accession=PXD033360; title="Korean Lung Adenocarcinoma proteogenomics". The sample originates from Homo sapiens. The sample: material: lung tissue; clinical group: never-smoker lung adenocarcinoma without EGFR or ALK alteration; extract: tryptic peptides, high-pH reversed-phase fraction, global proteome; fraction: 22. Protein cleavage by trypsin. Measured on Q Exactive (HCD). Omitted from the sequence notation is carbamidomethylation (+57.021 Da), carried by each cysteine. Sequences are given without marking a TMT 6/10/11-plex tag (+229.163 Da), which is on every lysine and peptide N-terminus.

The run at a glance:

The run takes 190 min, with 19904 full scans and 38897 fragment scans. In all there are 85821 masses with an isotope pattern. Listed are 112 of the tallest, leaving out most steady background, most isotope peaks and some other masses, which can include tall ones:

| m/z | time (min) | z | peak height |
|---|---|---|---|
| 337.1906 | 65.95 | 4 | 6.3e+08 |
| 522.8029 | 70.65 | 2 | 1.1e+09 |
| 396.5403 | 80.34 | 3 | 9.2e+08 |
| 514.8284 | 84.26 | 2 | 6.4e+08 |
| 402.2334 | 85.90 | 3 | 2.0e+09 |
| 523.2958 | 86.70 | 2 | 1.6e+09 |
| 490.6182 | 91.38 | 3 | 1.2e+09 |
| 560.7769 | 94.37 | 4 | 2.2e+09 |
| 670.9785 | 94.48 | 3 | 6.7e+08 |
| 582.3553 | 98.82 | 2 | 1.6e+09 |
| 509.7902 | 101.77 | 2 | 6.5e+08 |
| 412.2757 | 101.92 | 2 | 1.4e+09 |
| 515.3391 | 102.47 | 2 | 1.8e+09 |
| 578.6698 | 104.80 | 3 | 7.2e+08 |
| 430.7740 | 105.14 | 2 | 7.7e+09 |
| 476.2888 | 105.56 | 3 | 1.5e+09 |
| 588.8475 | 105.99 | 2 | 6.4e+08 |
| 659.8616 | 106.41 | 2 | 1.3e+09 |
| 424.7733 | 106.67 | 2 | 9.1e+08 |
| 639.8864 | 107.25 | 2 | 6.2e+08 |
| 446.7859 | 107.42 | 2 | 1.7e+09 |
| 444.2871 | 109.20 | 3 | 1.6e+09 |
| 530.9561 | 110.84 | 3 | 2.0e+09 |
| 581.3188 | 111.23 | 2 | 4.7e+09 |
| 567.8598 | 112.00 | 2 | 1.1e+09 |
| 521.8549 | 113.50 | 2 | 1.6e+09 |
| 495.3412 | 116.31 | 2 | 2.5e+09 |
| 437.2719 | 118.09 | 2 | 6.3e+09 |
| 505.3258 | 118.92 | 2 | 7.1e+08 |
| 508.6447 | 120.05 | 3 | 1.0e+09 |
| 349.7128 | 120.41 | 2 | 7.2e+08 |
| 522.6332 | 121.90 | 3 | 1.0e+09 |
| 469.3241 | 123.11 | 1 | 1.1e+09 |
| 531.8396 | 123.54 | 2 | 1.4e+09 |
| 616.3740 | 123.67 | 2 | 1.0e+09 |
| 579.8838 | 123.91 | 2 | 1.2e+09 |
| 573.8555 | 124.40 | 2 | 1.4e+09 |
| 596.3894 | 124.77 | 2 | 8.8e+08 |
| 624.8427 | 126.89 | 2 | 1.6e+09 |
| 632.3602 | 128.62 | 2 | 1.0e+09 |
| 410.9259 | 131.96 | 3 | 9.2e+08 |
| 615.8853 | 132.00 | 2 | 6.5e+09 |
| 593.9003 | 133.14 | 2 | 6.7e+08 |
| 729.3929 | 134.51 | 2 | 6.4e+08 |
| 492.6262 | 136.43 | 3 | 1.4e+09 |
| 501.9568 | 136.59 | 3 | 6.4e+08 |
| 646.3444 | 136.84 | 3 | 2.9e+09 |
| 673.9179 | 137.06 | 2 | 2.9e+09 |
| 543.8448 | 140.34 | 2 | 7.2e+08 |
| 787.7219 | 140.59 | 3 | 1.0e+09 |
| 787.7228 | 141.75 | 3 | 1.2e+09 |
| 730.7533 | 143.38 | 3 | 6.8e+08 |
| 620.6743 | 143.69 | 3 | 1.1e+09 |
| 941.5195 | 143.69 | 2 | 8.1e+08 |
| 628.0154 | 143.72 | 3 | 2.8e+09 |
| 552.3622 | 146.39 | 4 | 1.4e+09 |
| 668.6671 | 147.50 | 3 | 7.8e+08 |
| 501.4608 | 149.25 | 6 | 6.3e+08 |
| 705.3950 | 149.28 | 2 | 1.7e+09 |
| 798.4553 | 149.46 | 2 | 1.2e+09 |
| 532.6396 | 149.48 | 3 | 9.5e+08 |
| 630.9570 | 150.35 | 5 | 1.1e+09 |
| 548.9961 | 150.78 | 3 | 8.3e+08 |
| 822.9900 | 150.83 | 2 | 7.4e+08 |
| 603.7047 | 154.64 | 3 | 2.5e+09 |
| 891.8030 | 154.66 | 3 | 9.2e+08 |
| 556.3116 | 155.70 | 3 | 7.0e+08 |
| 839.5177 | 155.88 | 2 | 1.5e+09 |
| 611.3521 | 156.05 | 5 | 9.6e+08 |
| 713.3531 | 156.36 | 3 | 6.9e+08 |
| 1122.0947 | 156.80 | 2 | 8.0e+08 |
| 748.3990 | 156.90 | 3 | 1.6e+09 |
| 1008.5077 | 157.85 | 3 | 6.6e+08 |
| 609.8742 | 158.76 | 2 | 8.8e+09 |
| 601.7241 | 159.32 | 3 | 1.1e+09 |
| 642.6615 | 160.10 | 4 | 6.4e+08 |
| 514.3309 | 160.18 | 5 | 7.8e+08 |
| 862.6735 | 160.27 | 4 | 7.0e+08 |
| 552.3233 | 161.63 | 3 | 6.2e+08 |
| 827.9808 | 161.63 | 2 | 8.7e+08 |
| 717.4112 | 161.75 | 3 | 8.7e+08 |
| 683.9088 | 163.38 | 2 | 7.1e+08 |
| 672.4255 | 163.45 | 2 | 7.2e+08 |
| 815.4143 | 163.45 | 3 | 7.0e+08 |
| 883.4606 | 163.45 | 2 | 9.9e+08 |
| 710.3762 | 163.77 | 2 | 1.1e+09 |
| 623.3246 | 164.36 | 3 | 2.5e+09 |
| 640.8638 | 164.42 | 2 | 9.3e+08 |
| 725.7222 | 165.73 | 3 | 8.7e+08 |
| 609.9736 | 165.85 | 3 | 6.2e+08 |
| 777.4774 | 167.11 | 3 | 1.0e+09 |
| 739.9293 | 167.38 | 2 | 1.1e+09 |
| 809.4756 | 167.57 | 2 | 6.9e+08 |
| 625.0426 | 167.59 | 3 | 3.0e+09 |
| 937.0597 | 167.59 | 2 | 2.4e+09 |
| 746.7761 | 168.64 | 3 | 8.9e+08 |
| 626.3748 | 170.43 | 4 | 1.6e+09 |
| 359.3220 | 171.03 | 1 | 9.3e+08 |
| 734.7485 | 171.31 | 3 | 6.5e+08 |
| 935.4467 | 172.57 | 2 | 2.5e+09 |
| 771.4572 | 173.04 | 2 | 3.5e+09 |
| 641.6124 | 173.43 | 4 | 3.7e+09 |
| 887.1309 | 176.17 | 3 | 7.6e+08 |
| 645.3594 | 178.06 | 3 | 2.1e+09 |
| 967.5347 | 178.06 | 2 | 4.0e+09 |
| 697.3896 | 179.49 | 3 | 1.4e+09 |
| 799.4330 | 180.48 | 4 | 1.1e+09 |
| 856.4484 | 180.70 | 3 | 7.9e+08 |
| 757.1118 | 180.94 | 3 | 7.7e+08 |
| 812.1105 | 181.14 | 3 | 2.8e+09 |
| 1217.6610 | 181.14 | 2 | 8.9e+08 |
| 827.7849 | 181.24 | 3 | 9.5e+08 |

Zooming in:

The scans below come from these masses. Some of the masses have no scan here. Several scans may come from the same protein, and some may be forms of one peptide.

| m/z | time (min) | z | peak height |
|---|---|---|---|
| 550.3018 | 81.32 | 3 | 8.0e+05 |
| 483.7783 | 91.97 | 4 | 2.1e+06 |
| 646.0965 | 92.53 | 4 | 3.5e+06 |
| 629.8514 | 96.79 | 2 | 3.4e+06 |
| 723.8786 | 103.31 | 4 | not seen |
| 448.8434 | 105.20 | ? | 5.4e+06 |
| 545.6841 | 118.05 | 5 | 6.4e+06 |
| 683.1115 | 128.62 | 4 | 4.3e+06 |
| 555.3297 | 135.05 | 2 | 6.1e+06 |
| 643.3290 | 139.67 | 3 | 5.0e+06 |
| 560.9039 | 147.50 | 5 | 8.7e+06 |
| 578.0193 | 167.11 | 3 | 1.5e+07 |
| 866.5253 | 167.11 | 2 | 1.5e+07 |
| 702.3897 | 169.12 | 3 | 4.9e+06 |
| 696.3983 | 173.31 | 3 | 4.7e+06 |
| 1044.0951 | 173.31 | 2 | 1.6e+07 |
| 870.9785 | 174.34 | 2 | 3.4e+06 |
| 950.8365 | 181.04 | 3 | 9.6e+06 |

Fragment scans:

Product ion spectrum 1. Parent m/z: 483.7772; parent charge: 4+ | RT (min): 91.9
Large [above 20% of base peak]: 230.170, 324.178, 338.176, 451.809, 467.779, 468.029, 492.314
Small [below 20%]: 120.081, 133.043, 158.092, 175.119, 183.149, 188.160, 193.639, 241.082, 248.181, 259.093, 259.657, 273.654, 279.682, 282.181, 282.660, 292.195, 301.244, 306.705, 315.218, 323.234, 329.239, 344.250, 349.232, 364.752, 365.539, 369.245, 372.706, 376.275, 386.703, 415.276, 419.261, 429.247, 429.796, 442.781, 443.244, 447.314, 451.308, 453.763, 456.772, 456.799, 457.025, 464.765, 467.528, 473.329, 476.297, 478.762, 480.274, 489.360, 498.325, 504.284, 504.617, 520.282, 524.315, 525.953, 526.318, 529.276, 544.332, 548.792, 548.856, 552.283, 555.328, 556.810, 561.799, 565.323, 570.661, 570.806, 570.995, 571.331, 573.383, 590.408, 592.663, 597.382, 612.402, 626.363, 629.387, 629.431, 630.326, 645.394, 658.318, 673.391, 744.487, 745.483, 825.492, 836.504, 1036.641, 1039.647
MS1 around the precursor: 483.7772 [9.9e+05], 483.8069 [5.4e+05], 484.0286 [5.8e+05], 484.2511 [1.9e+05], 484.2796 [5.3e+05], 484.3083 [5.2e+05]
Candidates, best first: {"RCEPIAM(ox)TVPRK": "high, 99%"}
Peak identities: 467.779 -> p-CH4SO^4+ | 468.029 -> p-CH4SO^4+ M+1 | 230.170 -> cleaved tag | 492.314 -> y7-CH4SO^2+ | 338.176 -> b3^2+ | 597.382 -> y9-CH4SO^2+ | 612.402 -> y3-NH3 | 376.275 -> y1 | 364.752 -> y4^2+ | 478.762 -> b6^2+ | 658.318 -> b3-NH3 | 386.703 -> b4^2+ | 443.244 -> b5^2+ | 306.705 -> y3-NH3^2+ | 529.276 -> b2-NH3 | 415.276 -> y5^2+ | 273.654 -> b2^2+ | 193.639 -> b1^2+ | 524.315 -> y7^2+ | 552.283 -> b7^2+ | 315.218 -> y3^2+ | 629.431 -> y3 | 133.043 -> imm(C(cam)) | 629.387 -> y9^2+ | 282.181 -> int. PIA

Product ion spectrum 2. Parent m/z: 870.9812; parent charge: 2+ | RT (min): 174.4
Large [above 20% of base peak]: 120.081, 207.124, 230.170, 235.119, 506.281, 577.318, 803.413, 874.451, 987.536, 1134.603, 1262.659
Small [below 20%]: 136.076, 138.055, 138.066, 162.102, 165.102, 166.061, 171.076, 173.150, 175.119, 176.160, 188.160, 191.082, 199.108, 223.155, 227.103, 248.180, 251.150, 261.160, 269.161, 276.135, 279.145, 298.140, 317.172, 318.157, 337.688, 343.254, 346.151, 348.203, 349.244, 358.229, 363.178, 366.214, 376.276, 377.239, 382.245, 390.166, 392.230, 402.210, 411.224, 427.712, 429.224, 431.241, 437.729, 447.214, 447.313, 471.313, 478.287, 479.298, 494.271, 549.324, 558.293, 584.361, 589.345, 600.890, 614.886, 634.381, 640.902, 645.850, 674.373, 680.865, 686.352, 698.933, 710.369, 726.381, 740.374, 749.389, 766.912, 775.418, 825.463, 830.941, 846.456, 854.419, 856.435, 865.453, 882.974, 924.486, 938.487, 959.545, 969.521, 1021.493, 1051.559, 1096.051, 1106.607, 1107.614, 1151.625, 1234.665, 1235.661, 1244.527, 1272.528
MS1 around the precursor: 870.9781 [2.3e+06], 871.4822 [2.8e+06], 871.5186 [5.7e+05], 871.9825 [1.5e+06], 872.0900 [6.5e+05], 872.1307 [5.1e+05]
Candidates, best first: {"FEAPEALFQPHLI": "high, 98%"}
Peak identities: 235.119 -> int. PH | 874.451 -> b6 | 577.318 -> b3 | 987.536 -> b7 | 506.281 -> b2 | 207.124 -> int. PH-CO | 803.413 -> b5 | 230.170 -> cleaved tag | 120.081 -> imm(F) | 1134.603 -> b8 | 1262.659 -> b9 | 479.298 -> y4 | 382.245 -> y3 | 377.239 -> b1 | 348.203 -> int. PHL | 251.150 -> int. HL | 298.140 -> int. EAP | 478.287 -> a2 | 227.103 -> int. PE | 846.456 -> a6 | 349.244 -> a1 | 549.324 -> a3 | 276.135 -> int. FQ | 223.155 -> int. HL-CO | 959.545 -> a7 | 740.374 -> b11-NH3^2+ | 775.418 -> a5 | 1235.661 -> a9 M+1 | 199.108 -> int. PE-CO | 1234.665 -> a9 | 411.224 -> int. PEAL | 1106.607 -> a8 | 856.435 -> b6-H2O | 363.178 -> int. QPH | 674.373 -> b4 | 969.521 -> b7-H2O | 686.352 -> int. PEALFQ | 261.160 -> int. LF | 558.293 -> int. PEALF

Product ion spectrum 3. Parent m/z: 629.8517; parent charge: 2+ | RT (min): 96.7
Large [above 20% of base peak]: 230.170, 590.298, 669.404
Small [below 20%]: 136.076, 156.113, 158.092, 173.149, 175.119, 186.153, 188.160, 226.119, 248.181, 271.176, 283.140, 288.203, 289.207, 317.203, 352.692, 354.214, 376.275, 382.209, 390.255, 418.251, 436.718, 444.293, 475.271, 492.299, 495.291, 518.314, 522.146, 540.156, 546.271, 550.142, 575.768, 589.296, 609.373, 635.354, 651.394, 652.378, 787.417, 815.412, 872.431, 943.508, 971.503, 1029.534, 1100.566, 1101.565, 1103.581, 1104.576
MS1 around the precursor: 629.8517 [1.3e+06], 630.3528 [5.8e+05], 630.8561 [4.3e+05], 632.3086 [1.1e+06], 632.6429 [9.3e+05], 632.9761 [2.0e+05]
Candidates, best first: {"STGDPQGVIR": "high, 99%"}
Peak identities: 669.404 -> y6 | 590.298 -> b4 | 230.170 -> cleaved tag | 175.119 -> y1 | 872.431 -> b7 | 382.209 -> int. PQGV | 317.203 -> b1 | 283.140 -> int. PQG | 226.119 -> int. PQ | 652.378 -> y6-NH3 | 271.176 -> y2-NH3 | 971.503 -> b8 | 475.271 -> b3 | 158.092 -> y1-NH3 | 289.207 -> a1 | 943.508 -> a8 | 444.293 -> y4 | 815.412 -> b6 | 288.203 -> y2 | 418.251 -> b2 | 390.255 -> a2 | 787.417 -> a6 | 495.291 -> int. PQGVI

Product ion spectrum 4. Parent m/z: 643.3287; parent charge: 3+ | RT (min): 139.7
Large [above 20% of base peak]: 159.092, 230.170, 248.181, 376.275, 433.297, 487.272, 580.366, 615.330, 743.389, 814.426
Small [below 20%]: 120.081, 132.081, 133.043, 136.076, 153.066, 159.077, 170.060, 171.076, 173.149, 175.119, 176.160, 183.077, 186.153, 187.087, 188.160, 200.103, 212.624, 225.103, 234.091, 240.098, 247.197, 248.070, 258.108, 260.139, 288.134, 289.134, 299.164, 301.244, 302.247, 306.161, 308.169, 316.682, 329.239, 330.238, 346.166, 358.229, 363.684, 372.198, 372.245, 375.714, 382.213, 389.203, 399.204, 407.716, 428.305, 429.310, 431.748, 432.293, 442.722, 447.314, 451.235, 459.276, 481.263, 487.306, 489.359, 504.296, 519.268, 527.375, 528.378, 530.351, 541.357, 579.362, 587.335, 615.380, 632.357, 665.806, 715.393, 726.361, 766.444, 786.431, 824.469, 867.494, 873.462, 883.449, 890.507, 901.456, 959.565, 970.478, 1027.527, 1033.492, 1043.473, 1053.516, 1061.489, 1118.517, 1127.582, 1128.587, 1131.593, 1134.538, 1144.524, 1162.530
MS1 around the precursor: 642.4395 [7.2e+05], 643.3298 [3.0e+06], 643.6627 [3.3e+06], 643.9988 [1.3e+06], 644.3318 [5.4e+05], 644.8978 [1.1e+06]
Candidates, best first: {"QEQQASCTWFGK": "high, 99%"}
Peak identities: 433.297 -> y2 | 580.366 -> y3 | 159.092 -> imm(W) | 230.170 -> cleaved tag | 615.330 -> b3 | 743.389 -> b4 | 487.272 -> b2 | 376.275 -> y1 | 814.426 -> b5 | 766.444 -> y4 | 358.229 -> b1 | 901.456 -> b6 | 120.081 -> imm(F) | 1144.524 -> b8-H2O | 715.393 -> a4 | 867.494 -> y5 | 240.098 -> int. EQ-H2O | 883.449 -> b6-H2O | 786.431 -> a5 | 260.139 -> int. TW-CO | 1061.489 -> b7 | 587.335 -> a3 | 288.134 -> int. TW | 133.043 -> imm(C(cam)) | 1033.492 -> a7 | 1134.538 -> a8 | 1162.530 -> b8 | 459.276 -> a2 | 873.462 -> a6 | 330.238 -> a1 | 726.361 -> b4-NH3 | 200.103 -> int. QA | 1027.527 -> y6 | 248.070 -> int. SC | 1043.473 -> b7-H2O | 159.077 -> int. AS | 258.108 -> int. EQ

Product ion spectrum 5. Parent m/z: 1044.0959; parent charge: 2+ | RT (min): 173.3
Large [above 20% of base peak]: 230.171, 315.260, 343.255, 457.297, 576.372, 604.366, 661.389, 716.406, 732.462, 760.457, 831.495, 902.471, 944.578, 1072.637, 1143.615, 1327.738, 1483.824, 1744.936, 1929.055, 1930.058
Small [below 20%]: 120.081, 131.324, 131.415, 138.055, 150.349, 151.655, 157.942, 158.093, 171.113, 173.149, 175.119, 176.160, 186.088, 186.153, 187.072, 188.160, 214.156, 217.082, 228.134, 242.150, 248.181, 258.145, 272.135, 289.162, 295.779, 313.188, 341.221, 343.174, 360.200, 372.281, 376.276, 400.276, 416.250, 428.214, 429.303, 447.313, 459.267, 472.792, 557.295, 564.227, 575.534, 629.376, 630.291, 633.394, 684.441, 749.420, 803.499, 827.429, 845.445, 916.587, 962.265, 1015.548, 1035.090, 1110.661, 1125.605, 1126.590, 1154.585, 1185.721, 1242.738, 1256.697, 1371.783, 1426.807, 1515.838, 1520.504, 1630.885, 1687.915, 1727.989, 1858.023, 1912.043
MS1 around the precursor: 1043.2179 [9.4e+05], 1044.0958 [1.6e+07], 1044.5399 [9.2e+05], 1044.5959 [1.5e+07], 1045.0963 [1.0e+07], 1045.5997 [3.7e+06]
Candidates, best first: {"LGGFGVAIQLGESGLVAGGR": "high, 99%"}
Peak identities: 230.171 -> cleaved tag | 831.495 -> b7 | 760.457 -> b6 | 661.389 -> b5 | 1744.936 -> y19 | 716.406 -> y8 | 944.578 -> b8 | 315.260 -> a1 | 343.255 -> b1 | 457.297 -> b3 | 1327.738 -> y14 | 576.372 -> a4 | 1072.637 -> b9 | 604.366 -> b4 | 902.471 -> y10 | 1483.824 -> y16 | 732.462 -> a6 | 1143.615 -> y12 | 1256.697 -> y13 | 1015.548 -> y11 | 400.276 -> b2 | 175.119 -> y1 | 1687.915 -> y18 | 360.200 -> y4 | 1185.721 -> b10 | 1126.590 -> y12-NH3 | 1035.090 -> p-H2O^2+ | 629.376 -> y7 | 1426.807 -> y15 | 289.162 -> y3 | 242.150 -> int. IQ | 1371.783 -> b12 | 1515.838 -> b14 | 158.093 -> y1-NH3 | 633.394 -> a5 | 1125.605 -> y12-H2O | 1630.885 -> y17 | 916.587 -> a8 | 459.267 -> y5 | 343.174 -> y4-NH3 | 1727.989 -> b16 | 429.303 -> a3 | 171.113 -> int. VA | 845.445 -> y9 | 272.135 -> y3-NH3 | 803.499 -> a7 | 313.188 -> int. AIQ | 1242.738 -> b11 | 428.214 -> int. QLGE | 258.145 -> int. SGL | 341.221 -> int. GVAI | 372.281 -> a2 | 120.081 -> imm(F) | 217.082 -> int. ES | 228.134 -> int. GVA | 186.088 -> int. AGG | 214.156 -> int. IQ-CO | 187.072 -> int. GE

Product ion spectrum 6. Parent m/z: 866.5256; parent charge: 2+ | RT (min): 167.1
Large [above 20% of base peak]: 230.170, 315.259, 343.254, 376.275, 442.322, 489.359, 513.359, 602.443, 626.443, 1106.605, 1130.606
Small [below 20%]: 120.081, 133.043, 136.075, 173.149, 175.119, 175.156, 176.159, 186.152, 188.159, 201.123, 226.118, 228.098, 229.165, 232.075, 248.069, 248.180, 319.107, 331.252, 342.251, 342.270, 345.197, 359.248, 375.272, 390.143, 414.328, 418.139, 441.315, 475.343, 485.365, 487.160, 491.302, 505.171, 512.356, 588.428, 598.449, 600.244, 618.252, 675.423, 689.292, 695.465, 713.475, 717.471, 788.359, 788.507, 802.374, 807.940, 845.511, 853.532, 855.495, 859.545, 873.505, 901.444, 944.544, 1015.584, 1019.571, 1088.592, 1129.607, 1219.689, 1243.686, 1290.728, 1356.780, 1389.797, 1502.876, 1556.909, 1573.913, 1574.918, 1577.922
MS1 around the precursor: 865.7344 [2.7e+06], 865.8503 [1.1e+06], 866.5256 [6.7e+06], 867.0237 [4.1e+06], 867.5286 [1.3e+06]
Candidates, best first: {"IVAISCAADILK": "high, 99%"}
Peak identities: 230.170 -> cleaved tag | 513.359 -> b3 | 343.254 -> b1 | 376.275 -> y1 | 442.322 -> b2 | 602.443 -> y3 | 315.259 -> a1 | 1130.606 -> b9 | 1106.605 -> y8 | 626.443 -> b4 | 489.359 -> y2 | 1389.797 -> y11 | 1290.728 -> y10 | 1219.689 -> y9 | 717.471 -> y4 | 713.475 -> b5 | 788.507 -> y5 | 1019.571 -> y7 | 859.545 -> y6 | 944.544 -> b7 | 873.505 -> b6 | 1243.686 -> b10 | 414.328 -> a2 | 1015.584 -> b8 | 485.365 -> a3 | 1356.780 -> b11 | 598.449 -> a4 | 855.495 -> b6-H2O | 418.139 -> int. CAAD | 845.511 -> a6 | 319.107 -> int. SCA | 1088.592 -> y8-H2O | 390.143 -> int. SCAA | 248.069 -> int. SC | 695.465 -> b5-H2O | 133.043 -> imm(C(cam)) | 201.123 -> int. IS | 232.075 -> int. CA | 359.248 -> y1-NH3

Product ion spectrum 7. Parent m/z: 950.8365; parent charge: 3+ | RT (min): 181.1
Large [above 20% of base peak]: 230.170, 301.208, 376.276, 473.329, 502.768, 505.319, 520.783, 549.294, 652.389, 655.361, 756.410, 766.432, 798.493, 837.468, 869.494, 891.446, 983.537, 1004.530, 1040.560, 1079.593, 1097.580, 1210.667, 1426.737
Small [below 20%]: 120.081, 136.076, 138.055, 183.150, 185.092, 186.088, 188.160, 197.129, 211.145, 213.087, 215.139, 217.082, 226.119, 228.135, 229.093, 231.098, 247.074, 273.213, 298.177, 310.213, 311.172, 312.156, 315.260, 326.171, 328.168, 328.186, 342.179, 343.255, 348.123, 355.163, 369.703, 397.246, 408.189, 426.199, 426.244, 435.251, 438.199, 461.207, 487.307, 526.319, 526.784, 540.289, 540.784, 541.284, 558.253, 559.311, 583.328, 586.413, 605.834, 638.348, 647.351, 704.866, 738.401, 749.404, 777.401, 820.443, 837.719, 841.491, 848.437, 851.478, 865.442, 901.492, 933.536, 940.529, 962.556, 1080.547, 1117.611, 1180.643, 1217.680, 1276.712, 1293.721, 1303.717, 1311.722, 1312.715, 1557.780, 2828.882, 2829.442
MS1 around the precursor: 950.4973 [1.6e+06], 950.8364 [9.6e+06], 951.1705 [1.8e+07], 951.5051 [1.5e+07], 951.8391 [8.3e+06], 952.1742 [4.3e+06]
Candidates, best first: {"APQETLNGGITDMLTELANFEK": "high, 99%"}
Peak identities: 376.276 -> y1 | 230.170 -> cleaved tag | 837.468 -> y5 | 1097.580 -> b9 | 766.432 -> y4 | 869.494 -> b6 | 505.319 -> y2 | 756.410 -> b5 | 652.389 -> y3 | 983.537 -> b7 | 655.361 -> b4 | 301.208 -> b1 | 1426.737 -> b12 | 1210.667 -> b10 | 1040.560 -> b8 | 1079.593 -> y7 | 1080.547 -> b9-NH3 | 1180.643 -> y8 | 526.319 -> b3 | 749.404 -> y4-NH3 | 738.401 -> b5-H2O | 215.139 -> int. TL | 229.093 -> int. NGG | 213.087 -> int. ET-H2O | 231.098 -> int. ET | 487.307 -> y2-H2O | 273.213 -> a1 | 820.443 -> y5-NH3 | 1557.780 -> b13 | 197.129 -> int. TL-H2O | 851.478 -> b6-H2O | 1293.721 -> y9 | 228.135 -> int. LN | 348.123 -> int. TDM | 461.207 -> int. ITDM | 217.082 -> int. TD | 120.081 -> imm(F) | 226.119 -> int. PQ | 1312.715 -> b11 M+1 | 355.163 -> int. PQE | 342.179 -> int. LNGG | 247.074 -> int. DM | 186.088 -> int. AN | 1311.722 -> b11 | 1276.712 -> y9-NH3

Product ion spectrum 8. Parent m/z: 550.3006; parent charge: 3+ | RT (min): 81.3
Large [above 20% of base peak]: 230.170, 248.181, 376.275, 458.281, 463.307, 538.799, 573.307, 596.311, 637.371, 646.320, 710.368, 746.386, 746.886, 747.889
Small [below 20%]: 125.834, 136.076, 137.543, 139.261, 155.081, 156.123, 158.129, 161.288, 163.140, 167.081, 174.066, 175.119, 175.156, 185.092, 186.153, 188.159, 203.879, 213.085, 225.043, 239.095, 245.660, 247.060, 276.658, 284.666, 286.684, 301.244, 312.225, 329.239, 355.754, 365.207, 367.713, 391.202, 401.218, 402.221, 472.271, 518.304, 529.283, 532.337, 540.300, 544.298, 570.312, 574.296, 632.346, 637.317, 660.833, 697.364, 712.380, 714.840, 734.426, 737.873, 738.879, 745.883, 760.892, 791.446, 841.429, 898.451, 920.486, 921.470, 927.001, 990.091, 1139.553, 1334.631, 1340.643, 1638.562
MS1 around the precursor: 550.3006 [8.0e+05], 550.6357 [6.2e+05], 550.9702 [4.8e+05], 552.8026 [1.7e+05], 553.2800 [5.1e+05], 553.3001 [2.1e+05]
Candidates, best first: {"VEDREGPSSSK": "high, 99%"}
Peak identities: 230.170 -> cleaved tag | 376.275 -> y1 | 573.307 -> b3 | 637.371 -> y4 | 596.311 -> y9^2+ | 538.799 -> y8^2+ | 458.281 -> b2 | 463.307 -> y2 | 898.451 -> b6-NH3 | 329.239 -> b1 | 660.833 -> y10^2+ | 791.446 -> y6 | 301.244 -> a1 | 365.207 -> b4^2+ | 712.380 -> b4-NH3 | 544.298 -> p-H2O^3+ | 637.317 -> b10^2+ | 841.429 -> b5-NH3 | 920.486 -> y7 | 734.426 -> y5 | 367.713 -> y5^2+

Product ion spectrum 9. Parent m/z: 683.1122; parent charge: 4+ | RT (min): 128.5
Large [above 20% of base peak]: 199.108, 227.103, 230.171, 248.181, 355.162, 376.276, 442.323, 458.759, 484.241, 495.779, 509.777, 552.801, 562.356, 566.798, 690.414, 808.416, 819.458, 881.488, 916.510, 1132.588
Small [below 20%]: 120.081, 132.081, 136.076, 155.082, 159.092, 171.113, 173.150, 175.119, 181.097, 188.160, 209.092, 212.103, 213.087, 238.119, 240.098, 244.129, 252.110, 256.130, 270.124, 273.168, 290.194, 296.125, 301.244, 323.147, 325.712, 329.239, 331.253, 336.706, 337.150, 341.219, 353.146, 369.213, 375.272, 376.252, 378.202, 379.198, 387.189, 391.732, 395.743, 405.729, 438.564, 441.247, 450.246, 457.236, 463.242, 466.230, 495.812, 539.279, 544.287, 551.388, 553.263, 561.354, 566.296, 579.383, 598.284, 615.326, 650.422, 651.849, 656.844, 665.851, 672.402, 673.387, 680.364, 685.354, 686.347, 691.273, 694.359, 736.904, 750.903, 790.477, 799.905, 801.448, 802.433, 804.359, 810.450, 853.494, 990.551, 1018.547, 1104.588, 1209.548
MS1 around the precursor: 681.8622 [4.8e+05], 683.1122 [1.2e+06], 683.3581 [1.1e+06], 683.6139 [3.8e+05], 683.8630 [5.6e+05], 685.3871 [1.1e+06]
Candidates, best first: {"VLHACAHNPTGIDPTPEQWK": "high, 99%"}
Peak identities: 566.798 -> b8^2+ | 376.276 -> y1 | 562.356 -> y2 | 230.171 -> cleaved tag | 690.414 -> y3 | 199.108 -> int. PT | 916.510 -> y5 | 808.416 -> b13^2+ | 227.103 -> int. PE | 881.488 -> b6 | 1132.588 -> b8 | 484.241 -> int. PTGID | 442.323 -> b2 | 509.777 -> b7^2+ | 355.162 -> int. PEQ | 458.759 -> y5^2+ | 819.458 -> y4 | 694.359 -> b11^2+ | 579.383 -> b3 | 673.387 -> y3-NH3 | 810.450 -> b5 | 171.113 -> int. GI | 329.239 -> b1 | 1018.547 -> b7 | 650.422 -> b4 | 685.354 -> b11-H2O^2+ | 656.844 -> b10-H2O^2+ | 750.903 -> b12^2+ | 252.110 -> int. HN | 853.494 -> a6 | 159.092 -> imm(W) | 290.194 -> b3^2+ | 990.551 -> a7 | 256.130 -> int. PTG | 801.448 -> y4-H2O | 450.246 -> y5-NH3^2+ | 301.244 -> a1 | 799.905 -> b13-NH3^2+ | 273.168 -> y2-NH3^2+ | 378.202 -> b8^3+ | 1104.588 -> a8 | 665.851 -> b10^2+ | 802.433 -> y4-NH3 | 238.119 -> int. PTG-H2O | 405.729 -> b5^2+ | 539.279 -> b13^3+ | 181.097 -> int. PT-H2O | 323.147 -> int. AHN | 212.103 -> int. NP | 441.247 -> b6^2+ | 615.326 -> b9^2+ | 672.402 -> y3-H2O | 551.388 -> a3 | 209.092 -> int. PE-H2O | 463.242 -> b11^3+ | 369.213 -> int. PTGI | 337.150 -> int. PEQ-H2O | 387.189 -> int. TGID | 213.087 -> int. DP | 325.712 -> b4^2+ | 553.263 -> int. PTPEQ

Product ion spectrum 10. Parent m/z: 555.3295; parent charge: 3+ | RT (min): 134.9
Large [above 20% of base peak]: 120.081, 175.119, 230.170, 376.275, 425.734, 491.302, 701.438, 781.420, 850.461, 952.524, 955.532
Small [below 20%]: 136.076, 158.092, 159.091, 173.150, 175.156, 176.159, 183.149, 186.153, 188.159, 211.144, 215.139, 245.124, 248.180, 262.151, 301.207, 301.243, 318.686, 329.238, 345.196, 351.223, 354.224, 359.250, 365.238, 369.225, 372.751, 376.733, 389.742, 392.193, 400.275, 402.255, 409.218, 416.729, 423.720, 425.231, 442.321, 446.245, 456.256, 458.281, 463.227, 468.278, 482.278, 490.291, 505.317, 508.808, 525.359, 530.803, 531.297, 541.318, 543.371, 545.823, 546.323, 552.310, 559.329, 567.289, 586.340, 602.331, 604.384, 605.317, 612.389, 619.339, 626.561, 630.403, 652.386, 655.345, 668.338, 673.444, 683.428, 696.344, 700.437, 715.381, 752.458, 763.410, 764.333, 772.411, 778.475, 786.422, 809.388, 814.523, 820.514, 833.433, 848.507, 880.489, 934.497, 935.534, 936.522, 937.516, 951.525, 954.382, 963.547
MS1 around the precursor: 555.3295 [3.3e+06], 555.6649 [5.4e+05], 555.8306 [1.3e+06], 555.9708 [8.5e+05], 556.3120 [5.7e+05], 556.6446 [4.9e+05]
Candidates, best first: {"M(ox)GYPRLPVEK": "very low, 35%"}
Peak identities: 230.170 -> cleaved tag | 701.438 -> y4 | 376.275 -> y1 | 604.384 -> y3 | 683.428 -> y4-H2O | 136.076 -> imm(Y) | 814.523 -> y5 | 351.223 -> y4^2+ | 505.317 -> y2 | 359.250 -> y1-NH3

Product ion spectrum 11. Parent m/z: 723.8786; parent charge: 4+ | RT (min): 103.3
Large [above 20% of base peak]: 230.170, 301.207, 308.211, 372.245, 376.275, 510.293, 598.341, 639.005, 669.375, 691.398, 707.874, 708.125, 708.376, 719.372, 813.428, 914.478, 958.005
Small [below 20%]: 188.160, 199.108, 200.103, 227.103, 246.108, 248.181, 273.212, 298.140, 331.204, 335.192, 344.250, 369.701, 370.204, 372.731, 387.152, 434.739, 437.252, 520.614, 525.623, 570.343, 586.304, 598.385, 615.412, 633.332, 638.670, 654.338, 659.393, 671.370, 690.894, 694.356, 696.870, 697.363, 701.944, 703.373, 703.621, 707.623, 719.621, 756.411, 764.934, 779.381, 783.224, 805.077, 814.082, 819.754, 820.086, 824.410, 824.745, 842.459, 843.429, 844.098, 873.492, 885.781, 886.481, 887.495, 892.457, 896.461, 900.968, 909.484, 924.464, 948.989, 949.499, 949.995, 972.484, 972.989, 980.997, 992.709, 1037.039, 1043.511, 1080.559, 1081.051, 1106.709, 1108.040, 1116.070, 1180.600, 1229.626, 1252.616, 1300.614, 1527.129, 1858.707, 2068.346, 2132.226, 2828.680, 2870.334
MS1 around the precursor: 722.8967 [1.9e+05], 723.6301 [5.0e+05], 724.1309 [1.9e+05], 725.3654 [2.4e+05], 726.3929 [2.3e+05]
Candidates, best first: {"AAPEASGTPSSDAVSRLEEEM(ox)RK": "fairly high, 90%"}
Peak identities: 708.125 -> p-CH4SO^4+ M+1 | 372.245 -> b2 | 230.170 -> cleaved tag | 708.376 -> p-CH4SO^4+ M+2 | 707.874 -> p-CH4SO^4+ | 598.341 -> b4 | 301.207 -> b1 | 669.375 -> b5 | 813.428 -> b7 | 914.478 -> b8 | 376.275 -> y1 | 719.372 -> p-H2O^4+ | 719.621 -> p-NH3^4+ | 756.411 -> b6 | 980.997 -> y15-H2O^2+ | 344.250 -> a2 | 273.212 -> a1 | 1300.614 -> b12 | 703.373 -> y9-NH3^2+ | 886.481 -> a8 | 570.343 -> a4 | 1080.559 -> b10-H2O | 298.140 -> int. APE | 1252.616 -> y21-NH3^2+ | 246.108 -> int. SGT | 896.461 -> b8-H2O | 615.412 -> y3-CH4SO | 387.152 -> int. PSSD

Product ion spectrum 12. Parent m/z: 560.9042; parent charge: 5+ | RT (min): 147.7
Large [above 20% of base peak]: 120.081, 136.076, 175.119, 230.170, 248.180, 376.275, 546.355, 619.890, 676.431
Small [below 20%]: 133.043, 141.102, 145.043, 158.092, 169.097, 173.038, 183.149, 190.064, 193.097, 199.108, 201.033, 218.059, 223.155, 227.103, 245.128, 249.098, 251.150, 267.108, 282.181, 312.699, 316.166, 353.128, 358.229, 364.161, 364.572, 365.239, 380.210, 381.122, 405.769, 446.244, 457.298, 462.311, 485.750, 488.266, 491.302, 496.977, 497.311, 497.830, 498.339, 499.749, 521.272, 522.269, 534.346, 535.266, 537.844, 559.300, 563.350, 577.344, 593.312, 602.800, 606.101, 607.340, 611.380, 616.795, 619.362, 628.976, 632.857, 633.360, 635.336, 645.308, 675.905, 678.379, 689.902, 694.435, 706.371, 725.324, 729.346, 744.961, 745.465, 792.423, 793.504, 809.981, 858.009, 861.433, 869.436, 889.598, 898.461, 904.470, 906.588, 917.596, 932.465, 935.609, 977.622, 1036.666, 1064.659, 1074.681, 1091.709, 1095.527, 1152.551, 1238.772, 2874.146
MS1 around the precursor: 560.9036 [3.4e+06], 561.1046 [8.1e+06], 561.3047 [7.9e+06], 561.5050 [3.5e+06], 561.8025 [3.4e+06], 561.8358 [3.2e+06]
Candidates, best first: {"CGYAGSNFPEHIFPALVGRPIIR": "fairly high, 90%"}
Peak identities: 546.355 -> y10^2+ | 619.890 -> y11^2+ | 136.076 -> imm(Y) | 676.431 -> y12^2+ | 175.119 -> y1 | 120.081 -> imm(F) | 230.170 -> cleaved tag | 498.339 -> y4 | 694.435 -> y6-NH3 | 169.097 -> int. PA | 223.155 -> int. HI-CO | 133.043 -> imm(C(cam)) | 745.465 -> y13^2+ M+1 | 793.504 -> y7-NH3 | 906.588 -> y8-NH3 | 282.181 -> int. PAL | 1074.681 -> y10-NH3 | 744.961 -> y13^2+ | 251.150 -> int. HI | 497.830 -> y9^2+ | 858.009 -> y15^2+ | 141.102 -> int. PA-CO | 977.622 -> y9-NH3 | 267.108 -> int. EH | 462.311 -> y8^2+ | 1091.709 -> y10 | 405.769 -> y7^2+ | 364.161 -> int. PEH | 227.103 -> int. PE | 316.166 -> int. FPA | 249.098 -> int. EH-H2O | 537.844 -> y10-NH3^2+ | 158.092 -> y1-NH3 | 611.380 -> y11-NH3^2+ | 245.128 -> int. FP | 725.324 -> b11^2+ | 1238.772 -> y11 | 497.311 -> y13^3+ M+1 | 364.572 -> y10^3+ | 496.977 -> y13^3+ | 199.108 -> int. PE-CO

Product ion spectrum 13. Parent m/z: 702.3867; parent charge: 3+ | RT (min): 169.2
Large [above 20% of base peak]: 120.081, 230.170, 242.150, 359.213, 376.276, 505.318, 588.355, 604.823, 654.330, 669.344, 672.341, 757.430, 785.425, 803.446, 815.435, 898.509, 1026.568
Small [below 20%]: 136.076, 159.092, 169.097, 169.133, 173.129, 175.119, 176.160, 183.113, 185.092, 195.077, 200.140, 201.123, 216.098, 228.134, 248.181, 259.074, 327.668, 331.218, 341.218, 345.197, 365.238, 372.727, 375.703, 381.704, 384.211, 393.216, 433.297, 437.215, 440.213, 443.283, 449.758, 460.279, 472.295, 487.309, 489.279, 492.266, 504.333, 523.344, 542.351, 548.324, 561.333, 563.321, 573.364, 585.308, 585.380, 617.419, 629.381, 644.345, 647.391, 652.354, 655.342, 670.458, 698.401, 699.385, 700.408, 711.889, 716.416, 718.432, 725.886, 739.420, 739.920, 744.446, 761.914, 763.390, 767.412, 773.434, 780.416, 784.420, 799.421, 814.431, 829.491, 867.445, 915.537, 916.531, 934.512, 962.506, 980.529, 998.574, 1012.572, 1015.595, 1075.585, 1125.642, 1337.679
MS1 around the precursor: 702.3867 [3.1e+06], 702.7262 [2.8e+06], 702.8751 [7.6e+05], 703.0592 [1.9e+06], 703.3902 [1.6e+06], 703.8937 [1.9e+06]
Candidates, best first: {"EPESILQVLSQM(ox)EK": "high, 99%"}
Peak identities: 785.425 -> b5 | 672.341 -> b4 | 376.276 -> y1 | 230.170 -> cleaved tag | 898.509 -> b6 | 803.446 -> y5-CH4SO | 1026.568 -> b7 | 505.318 -> y2 | 588.355 -> y3-CH4SO | 359.213 -> b1 | 654.330 -> b4-H2O | 757.430 -> a5 | 242.150 -> int. LQ | 916.531 -> y6-CH4SO | 867.445 -> y5 | 652.354 -> y3 | 716.416 -> y4-CH4SO | 585.308 -> b3 | 767.412 -> b5-H2O | 1125.642 -> b8 | 980.529 -> y6 | 331.218 -> a1 | 381.704 -> y4-H2O^2+ | 216.098 -> int. SQ | 487.309 -> y2-H2O | 1015.595 -> y7-CH4SO | 998.574 -> a7 | 200.140 -> int. QV-CO | 780.416 -> y4 | 183.113 -> int. SI-H2O | 201.123 -> int. SI | 644.345 -> a4 | 228.134 -> int. QV | 173.129 -> int. SI-CO | 341.218 -> int. LQV | 763.390 -> y4-NH3

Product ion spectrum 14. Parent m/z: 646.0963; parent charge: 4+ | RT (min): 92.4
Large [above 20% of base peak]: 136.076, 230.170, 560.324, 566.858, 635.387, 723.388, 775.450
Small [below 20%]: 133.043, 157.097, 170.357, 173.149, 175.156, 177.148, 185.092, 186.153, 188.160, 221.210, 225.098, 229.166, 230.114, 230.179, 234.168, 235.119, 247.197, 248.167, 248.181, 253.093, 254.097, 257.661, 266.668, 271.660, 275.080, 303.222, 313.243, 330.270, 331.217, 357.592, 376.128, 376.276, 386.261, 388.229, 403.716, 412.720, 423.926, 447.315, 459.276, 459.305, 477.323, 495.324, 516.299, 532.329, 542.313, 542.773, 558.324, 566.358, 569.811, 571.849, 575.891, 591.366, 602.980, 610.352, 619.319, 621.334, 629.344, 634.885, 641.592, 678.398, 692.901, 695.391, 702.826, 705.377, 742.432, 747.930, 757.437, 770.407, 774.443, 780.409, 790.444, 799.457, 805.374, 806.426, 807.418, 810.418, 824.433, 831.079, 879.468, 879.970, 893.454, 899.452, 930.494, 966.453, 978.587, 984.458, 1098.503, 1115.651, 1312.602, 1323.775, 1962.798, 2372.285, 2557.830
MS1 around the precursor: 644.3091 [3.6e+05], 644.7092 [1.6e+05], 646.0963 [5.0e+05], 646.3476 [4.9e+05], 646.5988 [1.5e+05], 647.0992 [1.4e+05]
Candidates, best first: unknown

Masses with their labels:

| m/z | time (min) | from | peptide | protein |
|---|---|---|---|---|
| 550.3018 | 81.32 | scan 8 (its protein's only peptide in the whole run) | VEDREGPSSSK | HDAC6 (rests on one peptide) |
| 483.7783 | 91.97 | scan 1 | RCEPIAM(ox)TVPRK | CORO1A |
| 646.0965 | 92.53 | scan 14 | unlabelled | - |
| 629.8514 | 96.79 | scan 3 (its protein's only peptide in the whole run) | STGDPQGVIR | BTK (rests on one peptide) |
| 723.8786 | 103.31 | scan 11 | AAPEASGTPSSDAVSRLEEEM(ox)RK | CORO1A |
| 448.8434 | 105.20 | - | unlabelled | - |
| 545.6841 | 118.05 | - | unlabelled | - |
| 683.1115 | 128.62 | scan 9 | VLHACAHNPTGIDPTPEQWK | GOT1 |
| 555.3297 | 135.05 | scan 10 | M(ox)GYPRLPVEK (only a guess) | ECPAS, if the peptide is right |
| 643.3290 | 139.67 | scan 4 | QEQQASCTWFGK | CASK |
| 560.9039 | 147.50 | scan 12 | CGYAGSNFPEHIFPALVGRPIIR | ACTR2 |
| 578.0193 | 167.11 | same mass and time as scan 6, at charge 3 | IVAISCAADILK | ECPAS |
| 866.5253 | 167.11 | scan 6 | IVAISCAADILK | ECPAS |
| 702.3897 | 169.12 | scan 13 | EPESILQVLSQM(ox)EK | GOT1 |
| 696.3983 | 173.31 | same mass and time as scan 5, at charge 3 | LGGFGVAIQLGESGLVAGGR | CASK |
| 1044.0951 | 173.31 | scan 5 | LGGFGVAIQLGESGLVAGGR | CASK |
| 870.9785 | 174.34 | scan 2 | FEAPEALFQPHLI | ACTR2 |
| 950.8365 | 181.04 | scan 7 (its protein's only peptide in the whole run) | APQETLNGGITDMLTELANFEK | POLB (rests on one peptide) |

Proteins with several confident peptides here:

- Scans 1 and 11: 2 peptides of Coronin-1A (CORO1A, P31146). These scans cover residues 344-355 and 417-439 of its 461 residues.
- Scans 2 and 12: 2 peptides of Actin-related protein 2 (ACTR2, P61160). These scans cover residues 20-42 and 259-271 of its 394 residues.
- Scans 4 and 5: 2 peptides of Peripheral plasma membrane protein CASK (CASK, O14936). These scans cover residues 160-179 and 692-703 of its 926 residues.
- Scans 9 and 13: 2 peptides of Aspartate aminotransferase, cytoplasmic (GOT1, P17174). These scans cover residues 188-207 and 277-290 of its 413 residues.